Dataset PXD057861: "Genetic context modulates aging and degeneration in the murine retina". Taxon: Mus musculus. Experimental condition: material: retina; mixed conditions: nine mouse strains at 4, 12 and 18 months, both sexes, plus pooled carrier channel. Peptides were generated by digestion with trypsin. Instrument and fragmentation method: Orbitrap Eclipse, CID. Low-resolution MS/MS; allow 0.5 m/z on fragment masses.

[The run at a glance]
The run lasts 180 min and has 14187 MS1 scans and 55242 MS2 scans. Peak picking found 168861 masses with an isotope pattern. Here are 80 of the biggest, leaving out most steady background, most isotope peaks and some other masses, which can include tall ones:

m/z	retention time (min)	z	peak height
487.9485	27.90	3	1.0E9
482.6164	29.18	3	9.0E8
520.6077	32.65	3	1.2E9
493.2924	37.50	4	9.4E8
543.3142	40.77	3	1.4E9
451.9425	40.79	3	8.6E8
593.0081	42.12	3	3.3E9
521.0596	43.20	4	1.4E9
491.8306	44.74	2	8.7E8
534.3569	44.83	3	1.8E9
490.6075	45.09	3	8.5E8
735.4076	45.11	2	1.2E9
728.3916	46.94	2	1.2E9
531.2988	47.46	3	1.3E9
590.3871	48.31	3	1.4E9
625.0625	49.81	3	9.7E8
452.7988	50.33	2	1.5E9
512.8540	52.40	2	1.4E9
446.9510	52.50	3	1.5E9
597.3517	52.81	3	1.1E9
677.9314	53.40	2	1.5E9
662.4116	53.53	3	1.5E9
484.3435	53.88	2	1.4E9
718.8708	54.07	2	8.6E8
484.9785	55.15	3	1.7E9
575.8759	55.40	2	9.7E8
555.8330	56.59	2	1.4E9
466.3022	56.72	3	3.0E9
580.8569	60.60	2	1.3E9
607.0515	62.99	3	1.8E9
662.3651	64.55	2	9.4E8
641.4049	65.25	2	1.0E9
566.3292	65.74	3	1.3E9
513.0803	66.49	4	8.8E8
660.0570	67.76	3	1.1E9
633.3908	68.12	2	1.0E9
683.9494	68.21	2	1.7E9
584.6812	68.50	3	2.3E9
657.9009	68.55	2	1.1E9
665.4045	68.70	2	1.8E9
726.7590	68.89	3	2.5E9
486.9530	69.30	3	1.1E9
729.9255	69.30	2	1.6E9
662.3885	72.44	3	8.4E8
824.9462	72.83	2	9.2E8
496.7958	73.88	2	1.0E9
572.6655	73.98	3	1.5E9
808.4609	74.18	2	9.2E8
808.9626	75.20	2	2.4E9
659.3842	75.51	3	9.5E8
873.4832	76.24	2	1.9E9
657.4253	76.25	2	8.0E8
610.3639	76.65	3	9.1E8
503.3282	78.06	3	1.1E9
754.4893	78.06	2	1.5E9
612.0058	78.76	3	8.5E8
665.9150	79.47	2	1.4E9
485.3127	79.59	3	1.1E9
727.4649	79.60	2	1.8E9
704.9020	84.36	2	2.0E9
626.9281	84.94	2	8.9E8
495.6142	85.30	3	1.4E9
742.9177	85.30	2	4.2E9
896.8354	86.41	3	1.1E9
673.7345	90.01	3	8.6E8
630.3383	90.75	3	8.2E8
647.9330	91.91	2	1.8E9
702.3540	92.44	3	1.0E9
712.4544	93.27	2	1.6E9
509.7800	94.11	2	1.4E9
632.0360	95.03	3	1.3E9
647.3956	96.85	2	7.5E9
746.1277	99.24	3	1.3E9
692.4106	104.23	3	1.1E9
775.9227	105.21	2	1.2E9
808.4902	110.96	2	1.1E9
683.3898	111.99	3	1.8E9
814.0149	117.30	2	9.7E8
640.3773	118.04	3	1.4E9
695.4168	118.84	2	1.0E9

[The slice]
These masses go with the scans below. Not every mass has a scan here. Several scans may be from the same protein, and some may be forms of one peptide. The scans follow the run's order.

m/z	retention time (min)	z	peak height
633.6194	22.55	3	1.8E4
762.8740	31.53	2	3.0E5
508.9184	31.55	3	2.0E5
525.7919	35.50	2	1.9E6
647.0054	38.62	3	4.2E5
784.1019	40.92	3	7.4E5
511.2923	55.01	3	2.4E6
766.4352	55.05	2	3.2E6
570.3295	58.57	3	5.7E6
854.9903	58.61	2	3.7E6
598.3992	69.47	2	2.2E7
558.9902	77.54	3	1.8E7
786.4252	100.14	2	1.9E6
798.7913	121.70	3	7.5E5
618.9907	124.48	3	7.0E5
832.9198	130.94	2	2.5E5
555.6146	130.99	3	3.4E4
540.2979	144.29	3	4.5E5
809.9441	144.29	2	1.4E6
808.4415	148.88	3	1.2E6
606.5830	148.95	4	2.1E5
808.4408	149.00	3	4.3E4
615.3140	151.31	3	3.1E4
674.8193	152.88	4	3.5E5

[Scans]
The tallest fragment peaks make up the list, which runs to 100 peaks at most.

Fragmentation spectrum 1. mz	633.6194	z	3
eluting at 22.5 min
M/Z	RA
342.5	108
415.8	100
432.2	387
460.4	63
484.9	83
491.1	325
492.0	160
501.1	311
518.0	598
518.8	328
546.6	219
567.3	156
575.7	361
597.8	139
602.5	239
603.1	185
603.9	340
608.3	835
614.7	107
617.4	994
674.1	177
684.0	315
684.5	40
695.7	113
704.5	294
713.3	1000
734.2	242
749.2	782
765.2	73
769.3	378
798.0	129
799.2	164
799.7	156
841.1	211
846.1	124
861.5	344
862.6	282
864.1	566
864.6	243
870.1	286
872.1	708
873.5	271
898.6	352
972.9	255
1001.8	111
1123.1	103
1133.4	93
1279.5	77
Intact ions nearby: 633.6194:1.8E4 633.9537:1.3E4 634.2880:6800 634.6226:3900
Identified fragments:
y3+ +QER: 432.2
y5+ +HD: 684.0
y5++: 342.5
y6+ +D: 799.2
y8++ +HV: 518.0
y10+ +ED: 1279.5
y11++ +E: 704.5
y12++ +E: 769.3
b2+ +(tmtpro)-GE: 491.1
b4+ +EE: 749.2
b5+ +D: 864.1
b6++ +H: 501.1
b8++ +VD: 608.3
b10++ +HD: 734.2
b11++ +Q: 798.0
y11-H2O++: 695.7
b5-H2O+: 846.1
y9++ or b12+++: 575.7
Candidate: (tmtpro)-GEEEDHVDHDQER (0.99)

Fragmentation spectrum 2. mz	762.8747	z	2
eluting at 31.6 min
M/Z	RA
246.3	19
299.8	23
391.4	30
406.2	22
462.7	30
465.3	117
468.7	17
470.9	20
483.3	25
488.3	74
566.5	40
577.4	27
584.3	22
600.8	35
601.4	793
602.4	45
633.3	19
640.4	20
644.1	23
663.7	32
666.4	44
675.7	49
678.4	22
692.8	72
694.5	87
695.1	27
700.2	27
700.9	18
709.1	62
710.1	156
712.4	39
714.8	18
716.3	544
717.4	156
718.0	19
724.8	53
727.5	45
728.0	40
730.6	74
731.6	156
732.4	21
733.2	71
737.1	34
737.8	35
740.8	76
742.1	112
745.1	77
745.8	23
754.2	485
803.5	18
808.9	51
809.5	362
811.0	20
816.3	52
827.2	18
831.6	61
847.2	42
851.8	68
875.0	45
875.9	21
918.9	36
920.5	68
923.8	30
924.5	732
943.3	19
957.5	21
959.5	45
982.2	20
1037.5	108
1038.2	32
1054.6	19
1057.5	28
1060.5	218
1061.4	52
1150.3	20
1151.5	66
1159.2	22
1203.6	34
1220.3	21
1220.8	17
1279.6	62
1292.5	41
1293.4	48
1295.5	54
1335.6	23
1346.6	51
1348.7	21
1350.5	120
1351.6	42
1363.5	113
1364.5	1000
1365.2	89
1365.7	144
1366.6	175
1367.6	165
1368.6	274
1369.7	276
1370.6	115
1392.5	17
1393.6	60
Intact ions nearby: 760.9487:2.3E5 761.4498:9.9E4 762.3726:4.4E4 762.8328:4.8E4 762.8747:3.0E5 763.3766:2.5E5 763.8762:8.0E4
Identified fragments:
y2+ +AR: 246.3
y4+ +NQ: 488.3
y5+ +I: 601.4
y6+ +D: 716.3
y8+ +QD: 959.5
y9+ +T: 1060.5
b1+ +(tmtpro)-C(cam): 465.3
b3+ +TQ: 694.5
b4+ +D: 809.5
b5+ +D: 924.5
b6+ +I: 1037.5
b7+ +N: 1151.5
b8+ +Q: 1279.6
b9+ +A: 1350.5
y5-NH3+: 584.3
a3+: 666.4
precursor-H2O++: 754.2
y5+ 13C: 602.4
y6+ 13C: 717.4
y9+ 13C: 1061.4
b9+ 13C: 1351.6
Candidate: (tmtpro)-C(cam)TQDDINQAR (0.99)

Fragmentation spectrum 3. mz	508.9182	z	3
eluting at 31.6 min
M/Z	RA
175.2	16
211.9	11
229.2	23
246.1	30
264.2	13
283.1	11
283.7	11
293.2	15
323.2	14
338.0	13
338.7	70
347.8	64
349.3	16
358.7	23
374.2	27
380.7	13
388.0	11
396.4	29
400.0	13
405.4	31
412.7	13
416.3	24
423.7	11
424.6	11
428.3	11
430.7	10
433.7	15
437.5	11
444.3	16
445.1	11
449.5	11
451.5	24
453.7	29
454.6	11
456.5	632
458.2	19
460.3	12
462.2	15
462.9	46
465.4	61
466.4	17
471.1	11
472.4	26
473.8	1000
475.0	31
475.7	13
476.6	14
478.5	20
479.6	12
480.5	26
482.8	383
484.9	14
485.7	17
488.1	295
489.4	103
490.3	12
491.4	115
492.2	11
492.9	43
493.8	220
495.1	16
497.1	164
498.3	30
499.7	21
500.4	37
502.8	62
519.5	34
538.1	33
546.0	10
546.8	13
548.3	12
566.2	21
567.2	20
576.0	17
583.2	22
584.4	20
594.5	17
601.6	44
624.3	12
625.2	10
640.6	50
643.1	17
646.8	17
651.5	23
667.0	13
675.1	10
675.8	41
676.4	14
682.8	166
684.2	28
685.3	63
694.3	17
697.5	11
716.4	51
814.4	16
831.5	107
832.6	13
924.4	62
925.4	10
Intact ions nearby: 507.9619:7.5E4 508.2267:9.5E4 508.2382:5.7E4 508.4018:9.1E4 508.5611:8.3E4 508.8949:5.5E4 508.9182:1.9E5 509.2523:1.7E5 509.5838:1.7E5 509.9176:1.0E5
The same neutral mass as scan 2, in a different charge state and at about the same time. Recurring here: scan 2's b1+, b5+, y4+, y5+ and y6+.
Identified fragments:
y3+ +QAR: 374.2
y4+ +N: 488.1
y5+ +I: 601.6
y6+ +D: 716.4
y6++: 358.7
y7+ +D: 831.5
y7++: 416.3
y8++ +Q: 480.5
b1+ +(tmtpro)-C(cam): 465.4
b5+: 924.4
b5++: 462.9
b6++ +I: 519.5
b8++ +NQ: 640.6
y2-NH3+: 229.2
b1+ 13C: 466.4
y7+ 13C: 832.6
b5+ 13C: 925.4
Candidate: (tmtpro)-C(cam)TQDDINQAR (0.90)

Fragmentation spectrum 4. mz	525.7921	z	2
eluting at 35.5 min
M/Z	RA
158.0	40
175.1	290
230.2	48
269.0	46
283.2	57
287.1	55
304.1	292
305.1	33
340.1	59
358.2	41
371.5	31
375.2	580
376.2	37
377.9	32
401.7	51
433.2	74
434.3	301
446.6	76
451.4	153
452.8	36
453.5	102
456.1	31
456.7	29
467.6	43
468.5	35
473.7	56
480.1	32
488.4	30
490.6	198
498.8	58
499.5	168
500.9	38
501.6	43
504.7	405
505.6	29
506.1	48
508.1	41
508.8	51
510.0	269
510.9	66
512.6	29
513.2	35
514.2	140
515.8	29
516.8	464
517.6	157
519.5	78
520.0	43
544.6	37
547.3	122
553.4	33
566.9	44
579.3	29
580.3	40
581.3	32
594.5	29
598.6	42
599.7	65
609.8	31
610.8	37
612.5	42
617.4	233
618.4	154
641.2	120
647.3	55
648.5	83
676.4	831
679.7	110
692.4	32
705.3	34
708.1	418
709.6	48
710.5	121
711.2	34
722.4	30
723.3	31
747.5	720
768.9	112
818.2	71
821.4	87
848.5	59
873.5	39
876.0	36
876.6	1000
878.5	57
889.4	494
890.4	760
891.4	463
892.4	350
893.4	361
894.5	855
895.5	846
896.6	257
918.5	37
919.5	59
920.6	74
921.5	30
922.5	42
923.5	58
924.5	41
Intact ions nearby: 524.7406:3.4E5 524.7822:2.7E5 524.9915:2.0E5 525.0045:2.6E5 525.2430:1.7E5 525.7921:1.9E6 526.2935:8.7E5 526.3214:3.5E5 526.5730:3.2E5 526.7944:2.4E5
Identified fragments: no assignments
Candidate: none found

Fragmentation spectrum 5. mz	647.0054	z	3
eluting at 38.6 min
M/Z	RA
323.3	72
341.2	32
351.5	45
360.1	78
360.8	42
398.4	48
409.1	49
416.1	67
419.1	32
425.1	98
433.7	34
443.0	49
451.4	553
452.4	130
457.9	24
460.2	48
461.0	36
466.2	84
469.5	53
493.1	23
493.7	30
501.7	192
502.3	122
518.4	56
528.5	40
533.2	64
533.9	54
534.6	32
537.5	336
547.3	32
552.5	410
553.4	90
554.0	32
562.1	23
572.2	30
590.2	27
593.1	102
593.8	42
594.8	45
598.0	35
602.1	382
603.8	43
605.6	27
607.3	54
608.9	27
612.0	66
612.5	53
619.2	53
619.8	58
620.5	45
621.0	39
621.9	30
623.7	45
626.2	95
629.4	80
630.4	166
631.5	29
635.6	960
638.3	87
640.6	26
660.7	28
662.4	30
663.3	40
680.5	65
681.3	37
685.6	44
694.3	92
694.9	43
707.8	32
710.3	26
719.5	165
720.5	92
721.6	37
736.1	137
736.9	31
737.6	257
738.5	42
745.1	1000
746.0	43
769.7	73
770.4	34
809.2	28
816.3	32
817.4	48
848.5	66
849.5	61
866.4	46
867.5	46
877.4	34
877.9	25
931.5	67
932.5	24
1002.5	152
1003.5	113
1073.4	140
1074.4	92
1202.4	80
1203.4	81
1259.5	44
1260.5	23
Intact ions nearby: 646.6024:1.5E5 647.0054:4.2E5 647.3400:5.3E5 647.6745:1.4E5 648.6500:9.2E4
Identified fragments:
y1+ +K(tmtpro): 451.4
y2+ +T: 552.5
y3+ +Q: 680.5
y4+ +G: 737.6
b3+ +(tmtpro)-NGG: 533.2
b6+ +PGE: 816.3
b7+ +D: 931.5
b7++: 466.2
b8+ +A: 1002.5
b8++: 501.7
b9+ +A: 1073.4
b9++: 537.5
b10++ +E: 602.1
b11+ +G: 1259.5
b12++ +Q: 694.3
b13++ +T: 745.1
y4-H2O+: 719.5
b10-H2O++: 593.1
b13-H2O++: 736.1
b4+ or b11++: 630.4
y1+ 13C: 452.4
y2+ 13C: 553.4
y4-H2O+ 13C: 720.5
y4+ 13C: 738.5
b7+ 13C: 932.5
b8+ 13C: 1003.5
b9+ 13C: 1074.4
b11+ 13C: 1260.5
Candidate: (tmtpro)-NGGPGEDAAEGQTK(tmtpro) (0.99)

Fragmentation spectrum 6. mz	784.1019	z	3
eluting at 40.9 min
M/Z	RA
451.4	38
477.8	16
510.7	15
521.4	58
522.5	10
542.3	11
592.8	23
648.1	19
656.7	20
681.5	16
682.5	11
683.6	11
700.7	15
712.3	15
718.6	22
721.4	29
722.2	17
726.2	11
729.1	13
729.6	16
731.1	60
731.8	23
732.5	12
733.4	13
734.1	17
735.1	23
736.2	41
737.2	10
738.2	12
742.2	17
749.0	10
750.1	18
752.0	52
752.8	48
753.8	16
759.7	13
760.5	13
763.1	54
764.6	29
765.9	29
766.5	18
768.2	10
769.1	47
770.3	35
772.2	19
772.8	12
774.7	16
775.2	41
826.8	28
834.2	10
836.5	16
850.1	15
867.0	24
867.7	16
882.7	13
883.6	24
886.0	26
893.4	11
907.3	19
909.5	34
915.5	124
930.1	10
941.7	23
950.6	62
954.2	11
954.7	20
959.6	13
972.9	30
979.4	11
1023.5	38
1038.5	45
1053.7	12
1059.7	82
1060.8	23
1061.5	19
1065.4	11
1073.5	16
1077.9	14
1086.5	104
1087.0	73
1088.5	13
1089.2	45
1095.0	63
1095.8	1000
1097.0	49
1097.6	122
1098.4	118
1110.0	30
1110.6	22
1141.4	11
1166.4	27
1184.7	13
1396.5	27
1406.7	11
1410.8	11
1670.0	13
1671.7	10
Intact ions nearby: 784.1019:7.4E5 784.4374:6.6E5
Identified fragments:
y1+ +K(tmtpro): 451.4
y2+ +K(tmtpro): 883.6
y3+ +A: 954.7
y7++: 721.4
y11++: 915.5
b2+ +(tmtpro)-TN(deam): 521.4
b6+: 909.5
b7+ +E: 1038.5
b8+ +Q: 1166.4
b12++: 950.6
b12-H2O++: 941.7
b2+ 13C: 522.5
Candidate: (tmtpro)-TN(deam)GTTEEQTEAK(tmtpro)K(tmtpro) (0.98)

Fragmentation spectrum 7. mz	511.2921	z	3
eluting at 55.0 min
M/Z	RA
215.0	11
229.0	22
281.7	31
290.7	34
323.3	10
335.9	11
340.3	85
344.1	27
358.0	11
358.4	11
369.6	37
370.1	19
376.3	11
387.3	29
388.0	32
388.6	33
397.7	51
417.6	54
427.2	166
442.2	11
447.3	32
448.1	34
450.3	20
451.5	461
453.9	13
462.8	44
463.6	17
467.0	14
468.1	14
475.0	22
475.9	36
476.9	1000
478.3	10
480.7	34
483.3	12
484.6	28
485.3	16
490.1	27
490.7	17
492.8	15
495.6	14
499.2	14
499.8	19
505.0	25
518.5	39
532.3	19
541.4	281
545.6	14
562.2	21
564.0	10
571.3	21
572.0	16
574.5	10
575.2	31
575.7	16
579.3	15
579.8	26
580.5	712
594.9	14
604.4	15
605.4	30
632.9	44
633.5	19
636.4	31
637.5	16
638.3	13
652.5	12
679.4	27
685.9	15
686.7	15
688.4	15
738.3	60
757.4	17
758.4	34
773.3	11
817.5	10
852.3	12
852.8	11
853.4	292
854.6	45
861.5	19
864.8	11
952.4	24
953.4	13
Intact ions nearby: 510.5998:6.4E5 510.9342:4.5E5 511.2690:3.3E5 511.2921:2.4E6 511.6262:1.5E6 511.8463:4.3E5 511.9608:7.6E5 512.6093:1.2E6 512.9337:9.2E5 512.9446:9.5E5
Identified fragments:
y1+ +K(tmtpro): 451.5
y2+ +E: 580.5
y3+ +V: 679.4
y3++: 340.3
y4++ +D: 397.7
b2+ +(tmtpro)-AA: 447.3
b3+ +A: 518.5
b4+ +G: 575.2
b5+ +Y: 738.3
b6+ +D: 853.4
b6++: 427.2
b7+ +V: 952.4
b7++: 476.9
b8++ +E: 541.4
b6+ 13C: 854.6
b7+ 13C: 953.4
Candidate: (tmtpro)-AAAGYDVEK(tmtpro) (0.99)

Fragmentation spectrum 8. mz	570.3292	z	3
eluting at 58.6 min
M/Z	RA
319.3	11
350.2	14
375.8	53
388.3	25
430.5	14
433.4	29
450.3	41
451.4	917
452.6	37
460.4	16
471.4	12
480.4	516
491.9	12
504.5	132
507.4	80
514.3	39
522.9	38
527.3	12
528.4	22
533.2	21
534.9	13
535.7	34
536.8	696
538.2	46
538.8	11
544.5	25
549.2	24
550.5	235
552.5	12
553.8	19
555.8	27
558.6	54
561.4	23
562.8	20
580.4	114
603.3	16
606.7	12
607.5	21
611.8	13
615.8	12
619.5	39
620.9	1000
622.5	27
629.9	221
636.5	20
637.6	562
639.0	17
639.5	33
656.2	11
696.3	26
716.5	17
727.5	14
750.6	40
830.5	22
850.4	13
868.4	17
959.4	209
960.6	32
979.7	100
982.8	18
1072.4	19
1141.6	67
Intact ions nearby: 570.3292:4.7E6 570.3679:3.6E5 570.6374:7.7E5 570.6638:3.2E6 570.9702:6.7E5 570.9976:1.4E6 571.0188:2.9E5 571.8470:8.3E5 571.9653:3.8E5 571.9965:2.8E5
Identified fragments:
y1+ +K(tmtpro): 451.4
y2+ +V: 550.5
y3+ +S: 637.6
y4+ +I: 750.6
b2+ +(tmtpro)-QA: 504.5
b5+ +PDN: 830.5
b6+ +E: 959.4
b6++: 480.4
b7++ +I: 536.8
b8++ +S: 580.4
y3-H2O+: 619.5
b8-H2O+: 1141.6
b9-H2O++: 620.9
b9++ or y9-H2O++: 629.9
y1+ 13C: 452.6
b6+ 13C: 960.6
Candidate: (tmtpro)-QAPDNEISVK(tmtpro) (0.99)

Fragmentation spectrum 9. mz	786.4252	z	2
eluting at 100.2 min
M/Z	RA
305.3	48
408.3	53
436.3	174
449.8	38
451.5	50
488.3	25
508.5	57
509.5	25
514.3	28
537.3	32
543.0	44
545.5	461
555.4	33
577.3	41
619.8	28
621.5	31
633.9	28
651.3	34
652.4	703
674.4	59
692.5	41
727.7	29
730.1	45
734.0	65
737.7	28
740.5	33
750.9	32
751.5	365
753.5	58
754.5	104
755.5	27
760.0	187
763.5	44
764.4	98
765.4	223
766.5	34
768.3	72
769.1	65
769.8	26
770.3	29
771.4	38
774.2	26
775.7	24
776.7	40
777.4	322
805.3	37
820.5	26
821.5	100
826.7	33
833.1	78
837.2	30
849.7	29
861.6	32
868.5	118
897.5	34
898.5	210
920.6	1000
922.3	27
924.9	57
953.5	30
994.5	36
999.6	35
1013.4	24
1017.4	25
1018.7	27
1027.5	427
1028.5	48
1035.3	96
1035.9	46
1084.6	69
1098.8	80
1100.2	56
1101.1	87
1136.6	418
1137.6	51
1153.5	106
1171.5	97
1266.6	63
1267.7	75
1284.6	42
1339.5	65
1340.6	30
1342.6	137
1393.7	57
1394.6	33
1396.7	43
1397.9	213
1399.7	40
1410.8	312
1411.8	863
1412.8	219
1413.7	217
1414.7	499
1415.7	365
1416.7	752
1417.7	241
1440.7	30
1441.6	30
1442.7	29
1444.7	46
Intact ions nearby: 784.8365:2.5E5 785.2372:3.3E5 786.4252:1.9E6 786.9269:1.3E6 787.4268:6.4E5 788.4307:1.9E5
Identified fragments:
y4+: 488.3
y5+ +G: 545.5
y6+ +E: 674.4
y7+ +F: 821.5
y8+ +V: 920.6
y10+ +TD: 1136.6
b1+ +(tmtpro)-M: 436.3
b2+ +T: 537.3
b3+ +D: 652.4
b4+ +V: 751.5
b5+ +F: 898.5
b6+ +E: 1027.5
b7+ +G: 1084.6
b9+ +SI: 1284.6
b10+ +I: 1397.9
y9-NH3+: 1018.7
b8-H2O+: 1153.5
a1+: 408.3
precursor-H2O++: 777.4
b6+ 13C: 1028.5
y10+ 13C: 1137.6
Candidate: (tmtpro)-MTDVFEGSIIR (0.99)

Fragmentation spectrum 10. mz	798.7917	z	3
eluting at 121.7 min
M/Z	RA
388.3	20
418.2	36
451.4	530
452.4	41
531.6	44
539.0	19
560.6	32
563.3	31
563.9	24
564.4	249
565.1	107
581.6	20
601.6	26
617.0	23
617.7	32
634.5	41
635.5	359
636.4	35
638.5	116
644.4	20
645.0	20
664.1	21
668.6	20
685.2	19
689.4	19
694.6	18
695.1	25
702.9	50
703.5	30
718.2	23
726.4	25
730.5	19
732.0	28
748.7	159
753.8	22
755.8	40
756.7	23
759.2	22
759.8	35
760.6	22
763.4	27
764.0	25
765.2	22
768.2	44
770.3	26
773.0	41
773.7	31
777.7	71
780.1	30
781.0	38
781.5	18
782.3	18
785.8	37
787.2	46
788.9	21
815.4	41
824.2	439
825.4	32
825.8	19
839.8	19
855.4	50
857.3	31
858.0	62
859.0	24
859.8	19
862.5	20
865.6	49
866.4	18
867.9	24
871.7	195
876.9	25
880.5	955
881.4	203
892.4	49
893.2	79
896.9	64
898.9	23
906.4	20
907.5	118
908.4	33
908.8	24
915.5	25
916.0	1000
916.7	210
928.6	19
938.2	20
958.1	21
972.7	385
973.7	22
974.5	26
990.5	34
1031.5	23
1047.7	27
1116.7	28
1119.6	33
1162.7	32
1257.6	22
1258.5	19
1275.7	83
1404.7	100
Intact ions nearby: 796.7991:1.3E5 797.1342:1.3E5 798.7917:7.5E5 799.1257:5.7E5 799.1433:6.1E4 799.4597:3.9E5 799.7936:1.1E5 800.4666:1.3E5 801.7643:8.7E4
Identified fragments:
y1+ +K(tmtpro): 451.4
y2+ +L: 564.4
y3+ +A: 635.5
y4+ +L: 748.7
y8++: 617.0
b6+: 1047.7
b7+ +D: 1162.7
b8+ +I: 1275.7
b8++: 638.5
b9+ +E: 1404.7
b9++: 702.9
b11++ +NQ: 824.2
b12++ +L: 880.5
b13++ +A: 916.0
b12-H2O++: 871.7
b13-H2O++ or b13-NH3++: 907.5
b14++ or y6-H2O+: 972.7
y1+ 13C: 452.4
y3+ 13C: 636.4
Candidate: (tmtpro)-LLLDC(cam)QDIENQLALK(tmtpro) (0.99)

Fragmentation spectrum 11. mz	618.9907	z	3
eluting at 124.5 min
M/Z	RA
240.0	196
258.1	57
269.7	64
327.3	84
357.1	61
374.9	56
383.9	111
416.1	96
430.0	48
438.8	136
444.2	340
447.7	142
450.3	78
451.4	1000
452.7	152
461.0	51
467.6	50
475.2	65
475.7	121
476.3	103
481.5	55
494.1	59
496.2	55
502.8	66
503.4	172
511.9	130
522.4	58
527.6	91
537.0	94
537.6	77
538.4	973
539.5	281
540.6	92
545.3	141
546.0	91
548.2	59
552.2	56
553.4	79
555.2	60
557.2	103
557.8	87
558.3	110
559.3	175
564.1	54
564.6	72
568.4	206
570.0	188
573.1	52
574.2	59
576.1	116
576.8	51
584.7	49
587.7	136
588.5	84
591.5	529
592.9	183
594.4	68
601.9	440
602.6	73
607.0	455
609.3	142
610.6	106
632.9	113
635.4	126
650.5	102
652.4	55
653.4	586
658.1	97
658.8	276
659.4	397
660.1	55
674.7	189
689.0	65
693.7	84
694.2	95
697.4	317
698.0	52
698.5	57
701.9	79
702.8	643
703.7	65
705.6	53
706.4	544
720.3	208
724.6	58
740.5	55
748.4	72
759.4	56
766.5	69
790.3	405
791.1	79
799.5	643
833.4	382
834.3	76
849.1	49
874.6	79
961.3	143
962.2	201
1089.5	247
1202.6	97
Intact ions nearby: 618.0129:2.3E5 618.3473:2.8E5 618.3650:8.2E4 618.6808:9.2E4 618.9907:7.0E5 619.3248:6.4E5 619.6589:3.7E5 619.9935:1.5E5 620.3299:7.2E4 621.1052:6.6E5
Identified fragments:
y1+ +K(tmtpro): 451.4
y2+ +S: 538.4
y2++: 269.7
y3+ +D: 653.4
y3++: 327.3
y4+ +L: 766.5
y4++: 383.9
y6++ +QQ: 511.9
y7++ +L: 568.4
y8++ +E: 632.9
y9++ +F: 706.4
y10++ +W: 799.5
b2+ +(ac)-SQ: 258.1
b3+ +W: 444.2
b5+ +FE: 720.3
b6+ +L: 833.4
b7++ +Q: 481.5
b8+ +Q: 1089.5
b8++: 545.3
b9+ +L: 1202.6
b9++: 601.9
b10++ +D: 659.4
b11++ +S: 702.8
y3-H2O+: 635.4
b9-H2O++: 592.9
b10-H2O++: 650.5
y2+ 13C: 539.5
b6+ 13C: 834.3
Candidate: (ac)-SQWFELQQLDSK(tmtpro) (0.99)

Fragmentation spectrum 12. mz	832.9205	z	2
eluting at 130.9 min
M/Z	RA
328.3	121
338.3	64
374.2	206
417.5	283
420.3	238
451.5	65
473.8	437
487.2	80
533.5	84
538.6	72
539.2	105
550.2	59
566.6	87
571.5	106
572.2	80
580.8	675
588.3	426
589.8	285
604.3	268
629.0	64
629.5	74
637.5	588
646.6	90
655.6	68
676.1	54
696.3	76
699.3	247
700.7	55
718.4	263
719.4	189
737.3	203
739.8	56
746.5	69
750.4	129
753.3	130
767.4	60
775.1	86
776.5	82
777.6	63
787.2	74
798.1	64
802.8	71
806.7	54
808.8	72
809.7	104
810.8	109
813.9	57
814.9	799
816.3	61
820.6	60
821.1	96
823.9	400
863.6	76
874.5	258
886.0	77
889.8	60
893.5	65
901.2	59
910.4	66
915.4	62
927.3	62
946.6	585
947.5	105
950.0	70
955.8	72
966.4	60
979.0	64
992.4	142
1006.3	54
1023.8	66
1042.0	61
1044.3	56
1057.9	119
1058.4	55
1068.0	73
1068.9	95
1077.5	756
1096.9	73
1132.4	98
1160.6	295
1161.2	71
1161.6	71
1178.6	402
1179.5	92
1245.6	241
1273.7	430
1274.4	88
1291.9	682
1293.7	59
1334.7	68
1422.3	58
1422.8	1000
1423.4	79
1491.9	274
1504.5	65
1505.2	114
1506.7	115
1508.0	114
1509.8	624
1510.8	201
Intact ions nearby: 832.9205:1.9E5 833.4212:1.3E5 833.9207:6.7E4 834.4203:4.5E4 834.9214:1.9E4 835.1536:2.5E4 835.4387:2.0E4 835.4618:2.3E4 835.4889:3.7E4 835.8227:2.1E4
Identified fragments:
y3+ +MSH: 374.2
y4+ +L: 487.2
y5+ +T: 588.3
y8+ +DIM: 947.5
y11+ +LAN: 1245.6
b1+ +(tmtpro)-D: 420.3
b2+ +L: 533.5
b3+ +A: 604.3
b4+ +N: 718.4
b6+ +DI: 946.6
b7+ +M: 1077.5
b8+ +T: 1178.6
b10+ +LM: 1422.8
b11+ +S: 1509.8
b8-H2O+: 1160.6
b9-H2O+: 1273.7
precursor-H2O++: 823.9
b8+ 13C: 1179.5
b11+ 13C: 1510.8
Candidate: (tmtpro)-DLANDIMTLMSH (0.99)

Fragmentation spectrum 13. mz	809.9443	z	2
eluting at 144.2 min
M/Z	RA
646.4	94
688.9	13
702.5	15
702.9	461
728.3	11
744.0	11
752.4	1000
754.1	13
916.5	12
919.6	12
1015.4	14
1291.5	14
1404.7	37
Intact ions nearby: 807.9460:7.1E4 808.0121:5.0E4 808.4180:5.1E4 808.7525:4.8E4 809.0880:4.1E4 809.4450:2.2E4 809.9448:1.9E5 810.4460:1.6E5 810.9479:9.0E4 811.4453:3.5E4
Identified fragments:
b5+: 919.6
b8++ +NEE: 646.4
b9+ +I: 1404.7
Candidate: (tmtpro)-ALPFWNEEIVP (0.90)

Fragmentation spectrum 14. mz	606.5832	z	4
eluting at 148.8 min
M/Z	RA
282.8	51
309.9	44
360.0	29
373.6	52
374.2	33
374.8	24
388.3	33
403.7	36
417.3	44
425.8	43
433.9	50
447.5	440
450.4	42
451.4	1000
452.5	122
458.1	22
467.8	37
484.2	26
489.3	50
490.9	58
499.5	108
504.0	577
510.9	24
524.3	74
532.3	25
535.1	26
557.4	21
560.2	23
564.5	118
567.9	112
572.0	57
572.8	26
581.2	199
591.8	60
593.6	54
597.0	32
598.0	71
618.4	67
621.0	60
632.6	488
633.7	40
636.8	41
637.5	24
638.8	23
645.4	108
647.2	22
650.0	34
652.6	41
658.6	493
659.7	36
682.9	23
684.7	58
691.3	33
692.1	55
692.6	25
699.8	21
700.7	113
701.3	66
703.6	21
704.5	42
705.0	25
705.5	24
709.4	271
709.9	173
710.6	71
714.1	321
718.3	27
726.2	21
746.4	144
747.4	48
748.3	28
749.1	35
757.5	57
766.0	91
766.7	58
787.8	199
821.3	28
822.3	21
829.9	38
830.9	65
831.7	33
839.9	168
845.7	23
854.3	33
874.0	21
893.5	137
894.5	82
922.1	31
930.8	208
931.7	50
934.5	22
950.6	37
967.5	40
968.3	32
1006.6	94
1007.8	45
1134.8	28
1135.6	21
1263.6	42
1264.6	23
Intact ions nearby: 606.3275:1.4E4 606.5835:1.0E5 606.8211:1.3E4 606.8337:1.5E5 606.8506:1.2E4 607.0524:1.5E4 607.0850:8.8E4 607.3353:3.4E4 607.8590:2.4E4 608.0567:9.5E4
Identified fragments:
y1+ +K(tmtpro): 451.4
y2+ +L: 564.5
y6++: 499.5
y7++ +Y: 581.2
y8++ +E: 645.4
y9++ +Q: 709.4
y10++ +L: 766.0
y11++ +F: 839.9
b2+ +(tmtpro)-AL: 489.3
b3+ +E: 618.4
b4+ +Q: 746.4
b5+ +F: 893.5
b5++: 447.5
b6+ +L: 1006.6
b6++: 504.0
b7++ +Q: 567.9
b8+ +E: 1263.6
b8++: 632.6
b9++ +Y: 714.1
b10++ +F: 787.8
b13++ +DGN: 930.8
y1+ 13C: 452.5
b4+ 13C: 747.4
b5+ 13C: 894.5
b8+ 13C: 1264.6
Candidate: (tmtpro)-ALEQFLQEYFDGNLK(tmtpro) (0.99)

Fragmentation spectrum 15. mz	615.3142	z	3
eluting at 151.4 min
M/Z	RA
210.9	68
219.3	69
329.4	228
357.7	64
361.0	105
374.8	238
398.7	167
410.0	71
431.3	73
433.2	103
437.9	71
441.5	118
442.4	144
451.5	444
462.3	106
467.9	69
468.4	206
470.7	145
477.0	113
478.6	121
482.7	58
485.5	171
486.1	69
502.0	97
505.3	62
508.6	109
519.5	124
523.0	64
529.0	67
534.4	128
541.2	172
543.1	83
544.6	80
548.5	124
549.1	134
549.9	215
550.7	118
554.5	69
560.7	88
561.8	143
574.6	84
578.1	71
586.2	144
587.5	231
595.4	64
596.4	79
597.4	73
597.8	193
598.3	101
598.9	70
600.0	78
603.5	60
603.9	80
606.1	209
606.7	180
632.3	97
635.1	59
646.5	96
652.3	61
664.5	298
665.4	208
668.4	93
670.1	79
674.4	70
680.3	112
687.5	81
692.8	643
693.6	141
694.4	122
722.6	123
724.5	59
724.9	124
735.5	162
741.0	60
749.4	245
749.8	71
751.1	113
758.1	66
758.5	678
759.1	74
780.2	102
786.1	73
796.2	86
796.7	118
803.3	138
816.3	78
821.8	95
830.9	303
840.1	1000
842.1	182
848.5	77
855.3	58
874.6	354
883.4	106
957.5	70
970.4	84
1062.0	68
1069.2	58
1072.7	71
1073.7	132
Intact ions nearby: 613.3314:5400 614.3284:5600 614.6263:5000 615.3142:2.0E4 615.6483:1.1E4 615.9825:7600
Identified fragments:
y2+ +YF: 329.4
y5+ +FGM: 664.5
y7+ +PL: 874.6
b3+ +(tmtpro)-SIY: 668.4
b4+ +Q: 796.7
b6++ +SS: 486.1
b7++ +P: 534.4
b10++ +LFG: 692.8
b11++ +M: 758.5
b12++ +Y: 840.1
y5-H2O+: 646.5
b12-H2O++: 830.9
y3-H2O+ or b5++: 442.4
Candidate: (tmtpro)-SIYQSSPLFGMYF (0.90)

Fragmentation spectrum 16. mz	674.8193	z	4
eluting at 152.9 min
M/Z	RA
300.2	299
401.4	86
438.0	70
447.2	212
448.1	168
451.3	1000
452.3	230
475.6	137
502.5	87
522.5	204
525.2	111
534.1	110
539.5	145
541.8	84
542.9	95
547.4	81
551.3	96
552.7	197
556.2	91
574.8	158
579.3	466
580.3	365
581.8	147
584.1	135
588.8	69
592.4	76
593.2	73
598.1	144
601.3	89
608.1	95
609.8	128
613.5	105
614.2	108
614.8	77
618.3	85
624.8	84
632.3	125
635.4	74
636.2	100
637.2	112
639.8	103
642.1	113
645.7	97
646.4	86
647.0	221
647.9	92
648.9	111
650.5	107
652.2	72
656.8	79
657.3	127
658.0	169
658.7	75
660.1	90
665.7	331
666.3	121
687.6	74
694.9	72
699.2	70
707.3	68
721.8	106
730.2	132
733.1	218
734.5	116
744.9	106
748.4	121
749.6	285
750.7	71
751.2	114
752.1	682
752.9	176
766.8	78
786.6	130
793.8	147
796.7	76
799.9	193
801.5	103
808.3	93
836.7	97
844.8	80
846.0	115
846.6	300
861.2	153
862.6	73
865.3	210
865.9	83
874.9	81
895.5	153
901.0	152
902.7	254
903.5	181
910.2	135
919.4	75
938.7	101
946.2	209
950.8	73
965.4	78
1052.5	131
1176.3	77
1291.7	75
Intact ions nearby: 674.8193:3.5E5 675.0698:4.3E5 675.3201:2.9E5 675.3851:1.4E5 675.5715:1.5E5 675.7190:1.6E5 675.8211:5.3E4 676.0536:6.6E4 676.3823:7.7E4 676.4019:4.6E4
Identified fragments:
y1+ +K(tmtpro): 451.3
y2+ +A: 522.5
y3+ +G: 579.3
y4+ +A: 650.5
y6+ +SA: 808.3
y12++: 752.1
y13++ +V: 801.5
b3+ +(ac)-ADA: 300.2
b4+ +F: 447.2
b7+ +GDE: 748.4
b8+ +L: 861.2
b11++ +FSV: 598.1
b6-H2O+: 601.3
b7-H2O+: 730.2
b11-H2O++: 588.8
y1+ 13C: 452.3
Candidate: (ac)-ADAFGDELFSVFEDDSTSAAGAK(tmtpro) (0.99)

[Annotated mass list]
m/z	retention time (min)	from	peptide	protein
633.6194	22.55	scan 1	(tmtpro)-GEEEDHVDHDQER	Ap3d1
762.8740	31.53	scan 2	(tmtpro)-C(cam)TQDDINQAR	Eps15l1
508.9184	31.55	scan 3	(tmtpro)-C(cam)TQDDINQAR	Eps15l1
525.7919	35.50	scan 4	unlabelled	-
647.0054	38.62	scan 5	(tmtpro)-NGGPGEDAAEGQTK(tmtpro)	Lyar
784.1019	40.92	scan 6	(tmtpro)-TN(deam)GTTEEQTEAK(tmtpro)K(tmtpro)	Lyar
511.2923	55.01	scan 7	(tmtpro)-AAAGYDVEK(tmtpro)	H1-2 (or a close relative)
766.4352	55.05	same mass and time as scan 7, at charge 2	(tmtpro)-AAAGYDVEK(tmtpro)	H1-2 (or a close relative)
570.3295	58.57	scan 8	(tmtpro)-QAPDNEISVK(tmtpro)	Lyar
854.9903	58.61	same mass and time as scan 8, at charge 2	(tmtpro)-QAPDNEISVK(tmtpro)	Lyar
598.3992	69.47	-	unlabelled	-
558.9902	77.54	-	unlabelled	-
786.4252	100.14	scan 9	(tmtpro)-MTDVFEGSIIR	Mtrex
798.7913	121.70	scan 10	(tmtpro)-LLLDC(cam)QDIENQLALK(tmtpro)	Syne2
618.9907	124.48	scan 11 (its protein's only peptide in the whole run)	(ac)-SQWFELQQLDSK(tmtpro)	Stat1 (rests on one peptide)
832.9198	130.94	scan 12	(tmtpro)-DLANDIMTLMSH	Ap3d1
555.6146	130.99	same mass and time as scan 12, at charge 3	(tmtpro)-DLANDIMTLMSH	Ap3d1
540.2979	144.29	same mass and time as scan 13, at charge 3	(tmtpro)-ALPFWNEEIVP	Pgam1
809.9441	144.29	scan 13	(tmtpro)-ALPFWNEEIVP	Pgam1
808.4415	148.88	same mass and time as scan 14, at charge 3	(tmtpro)-ALEQFLQEYFDGNLK(tmtpro)	Pdia3
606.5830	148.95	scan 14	(tmtpro)-ALEQFLQEYFDGNLK(tmtpro)	Pdia3
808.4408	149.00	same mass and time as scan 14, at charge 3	(tmtpro)-ALEQFLQEYFDGNLK(tmtpro)	Pdia3
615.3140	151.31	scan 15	(tmtpro)-SIYQSSPLFGMYF	Mtarc2
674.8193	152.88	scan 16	(ac)-ADAFGDELFSVFEDDSTSAAGAK(tmtpro)	Mtrex

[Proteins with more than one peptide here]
- Scans 1 and 12: 2 peptides of AP-3 complex subunit delta-1 (Ap3d1, O54774). These scans cover residues 146-157 and 903-915 of its 1199 residues.
- Scans 5, 6 and 8: 3 peptides of Cell growth-regulating nucleolar protein (Lyar, Q08288). These scans cover residues 171-183, 260-273 and 330-339 of its 388 residues.
- Scans 9 and 16: 2 peptides of Exosome RNA helicase MTR4 (Mtrex, Q9CZU3). These scans cover residues 2-24 and 983-993 of its 1040 residues.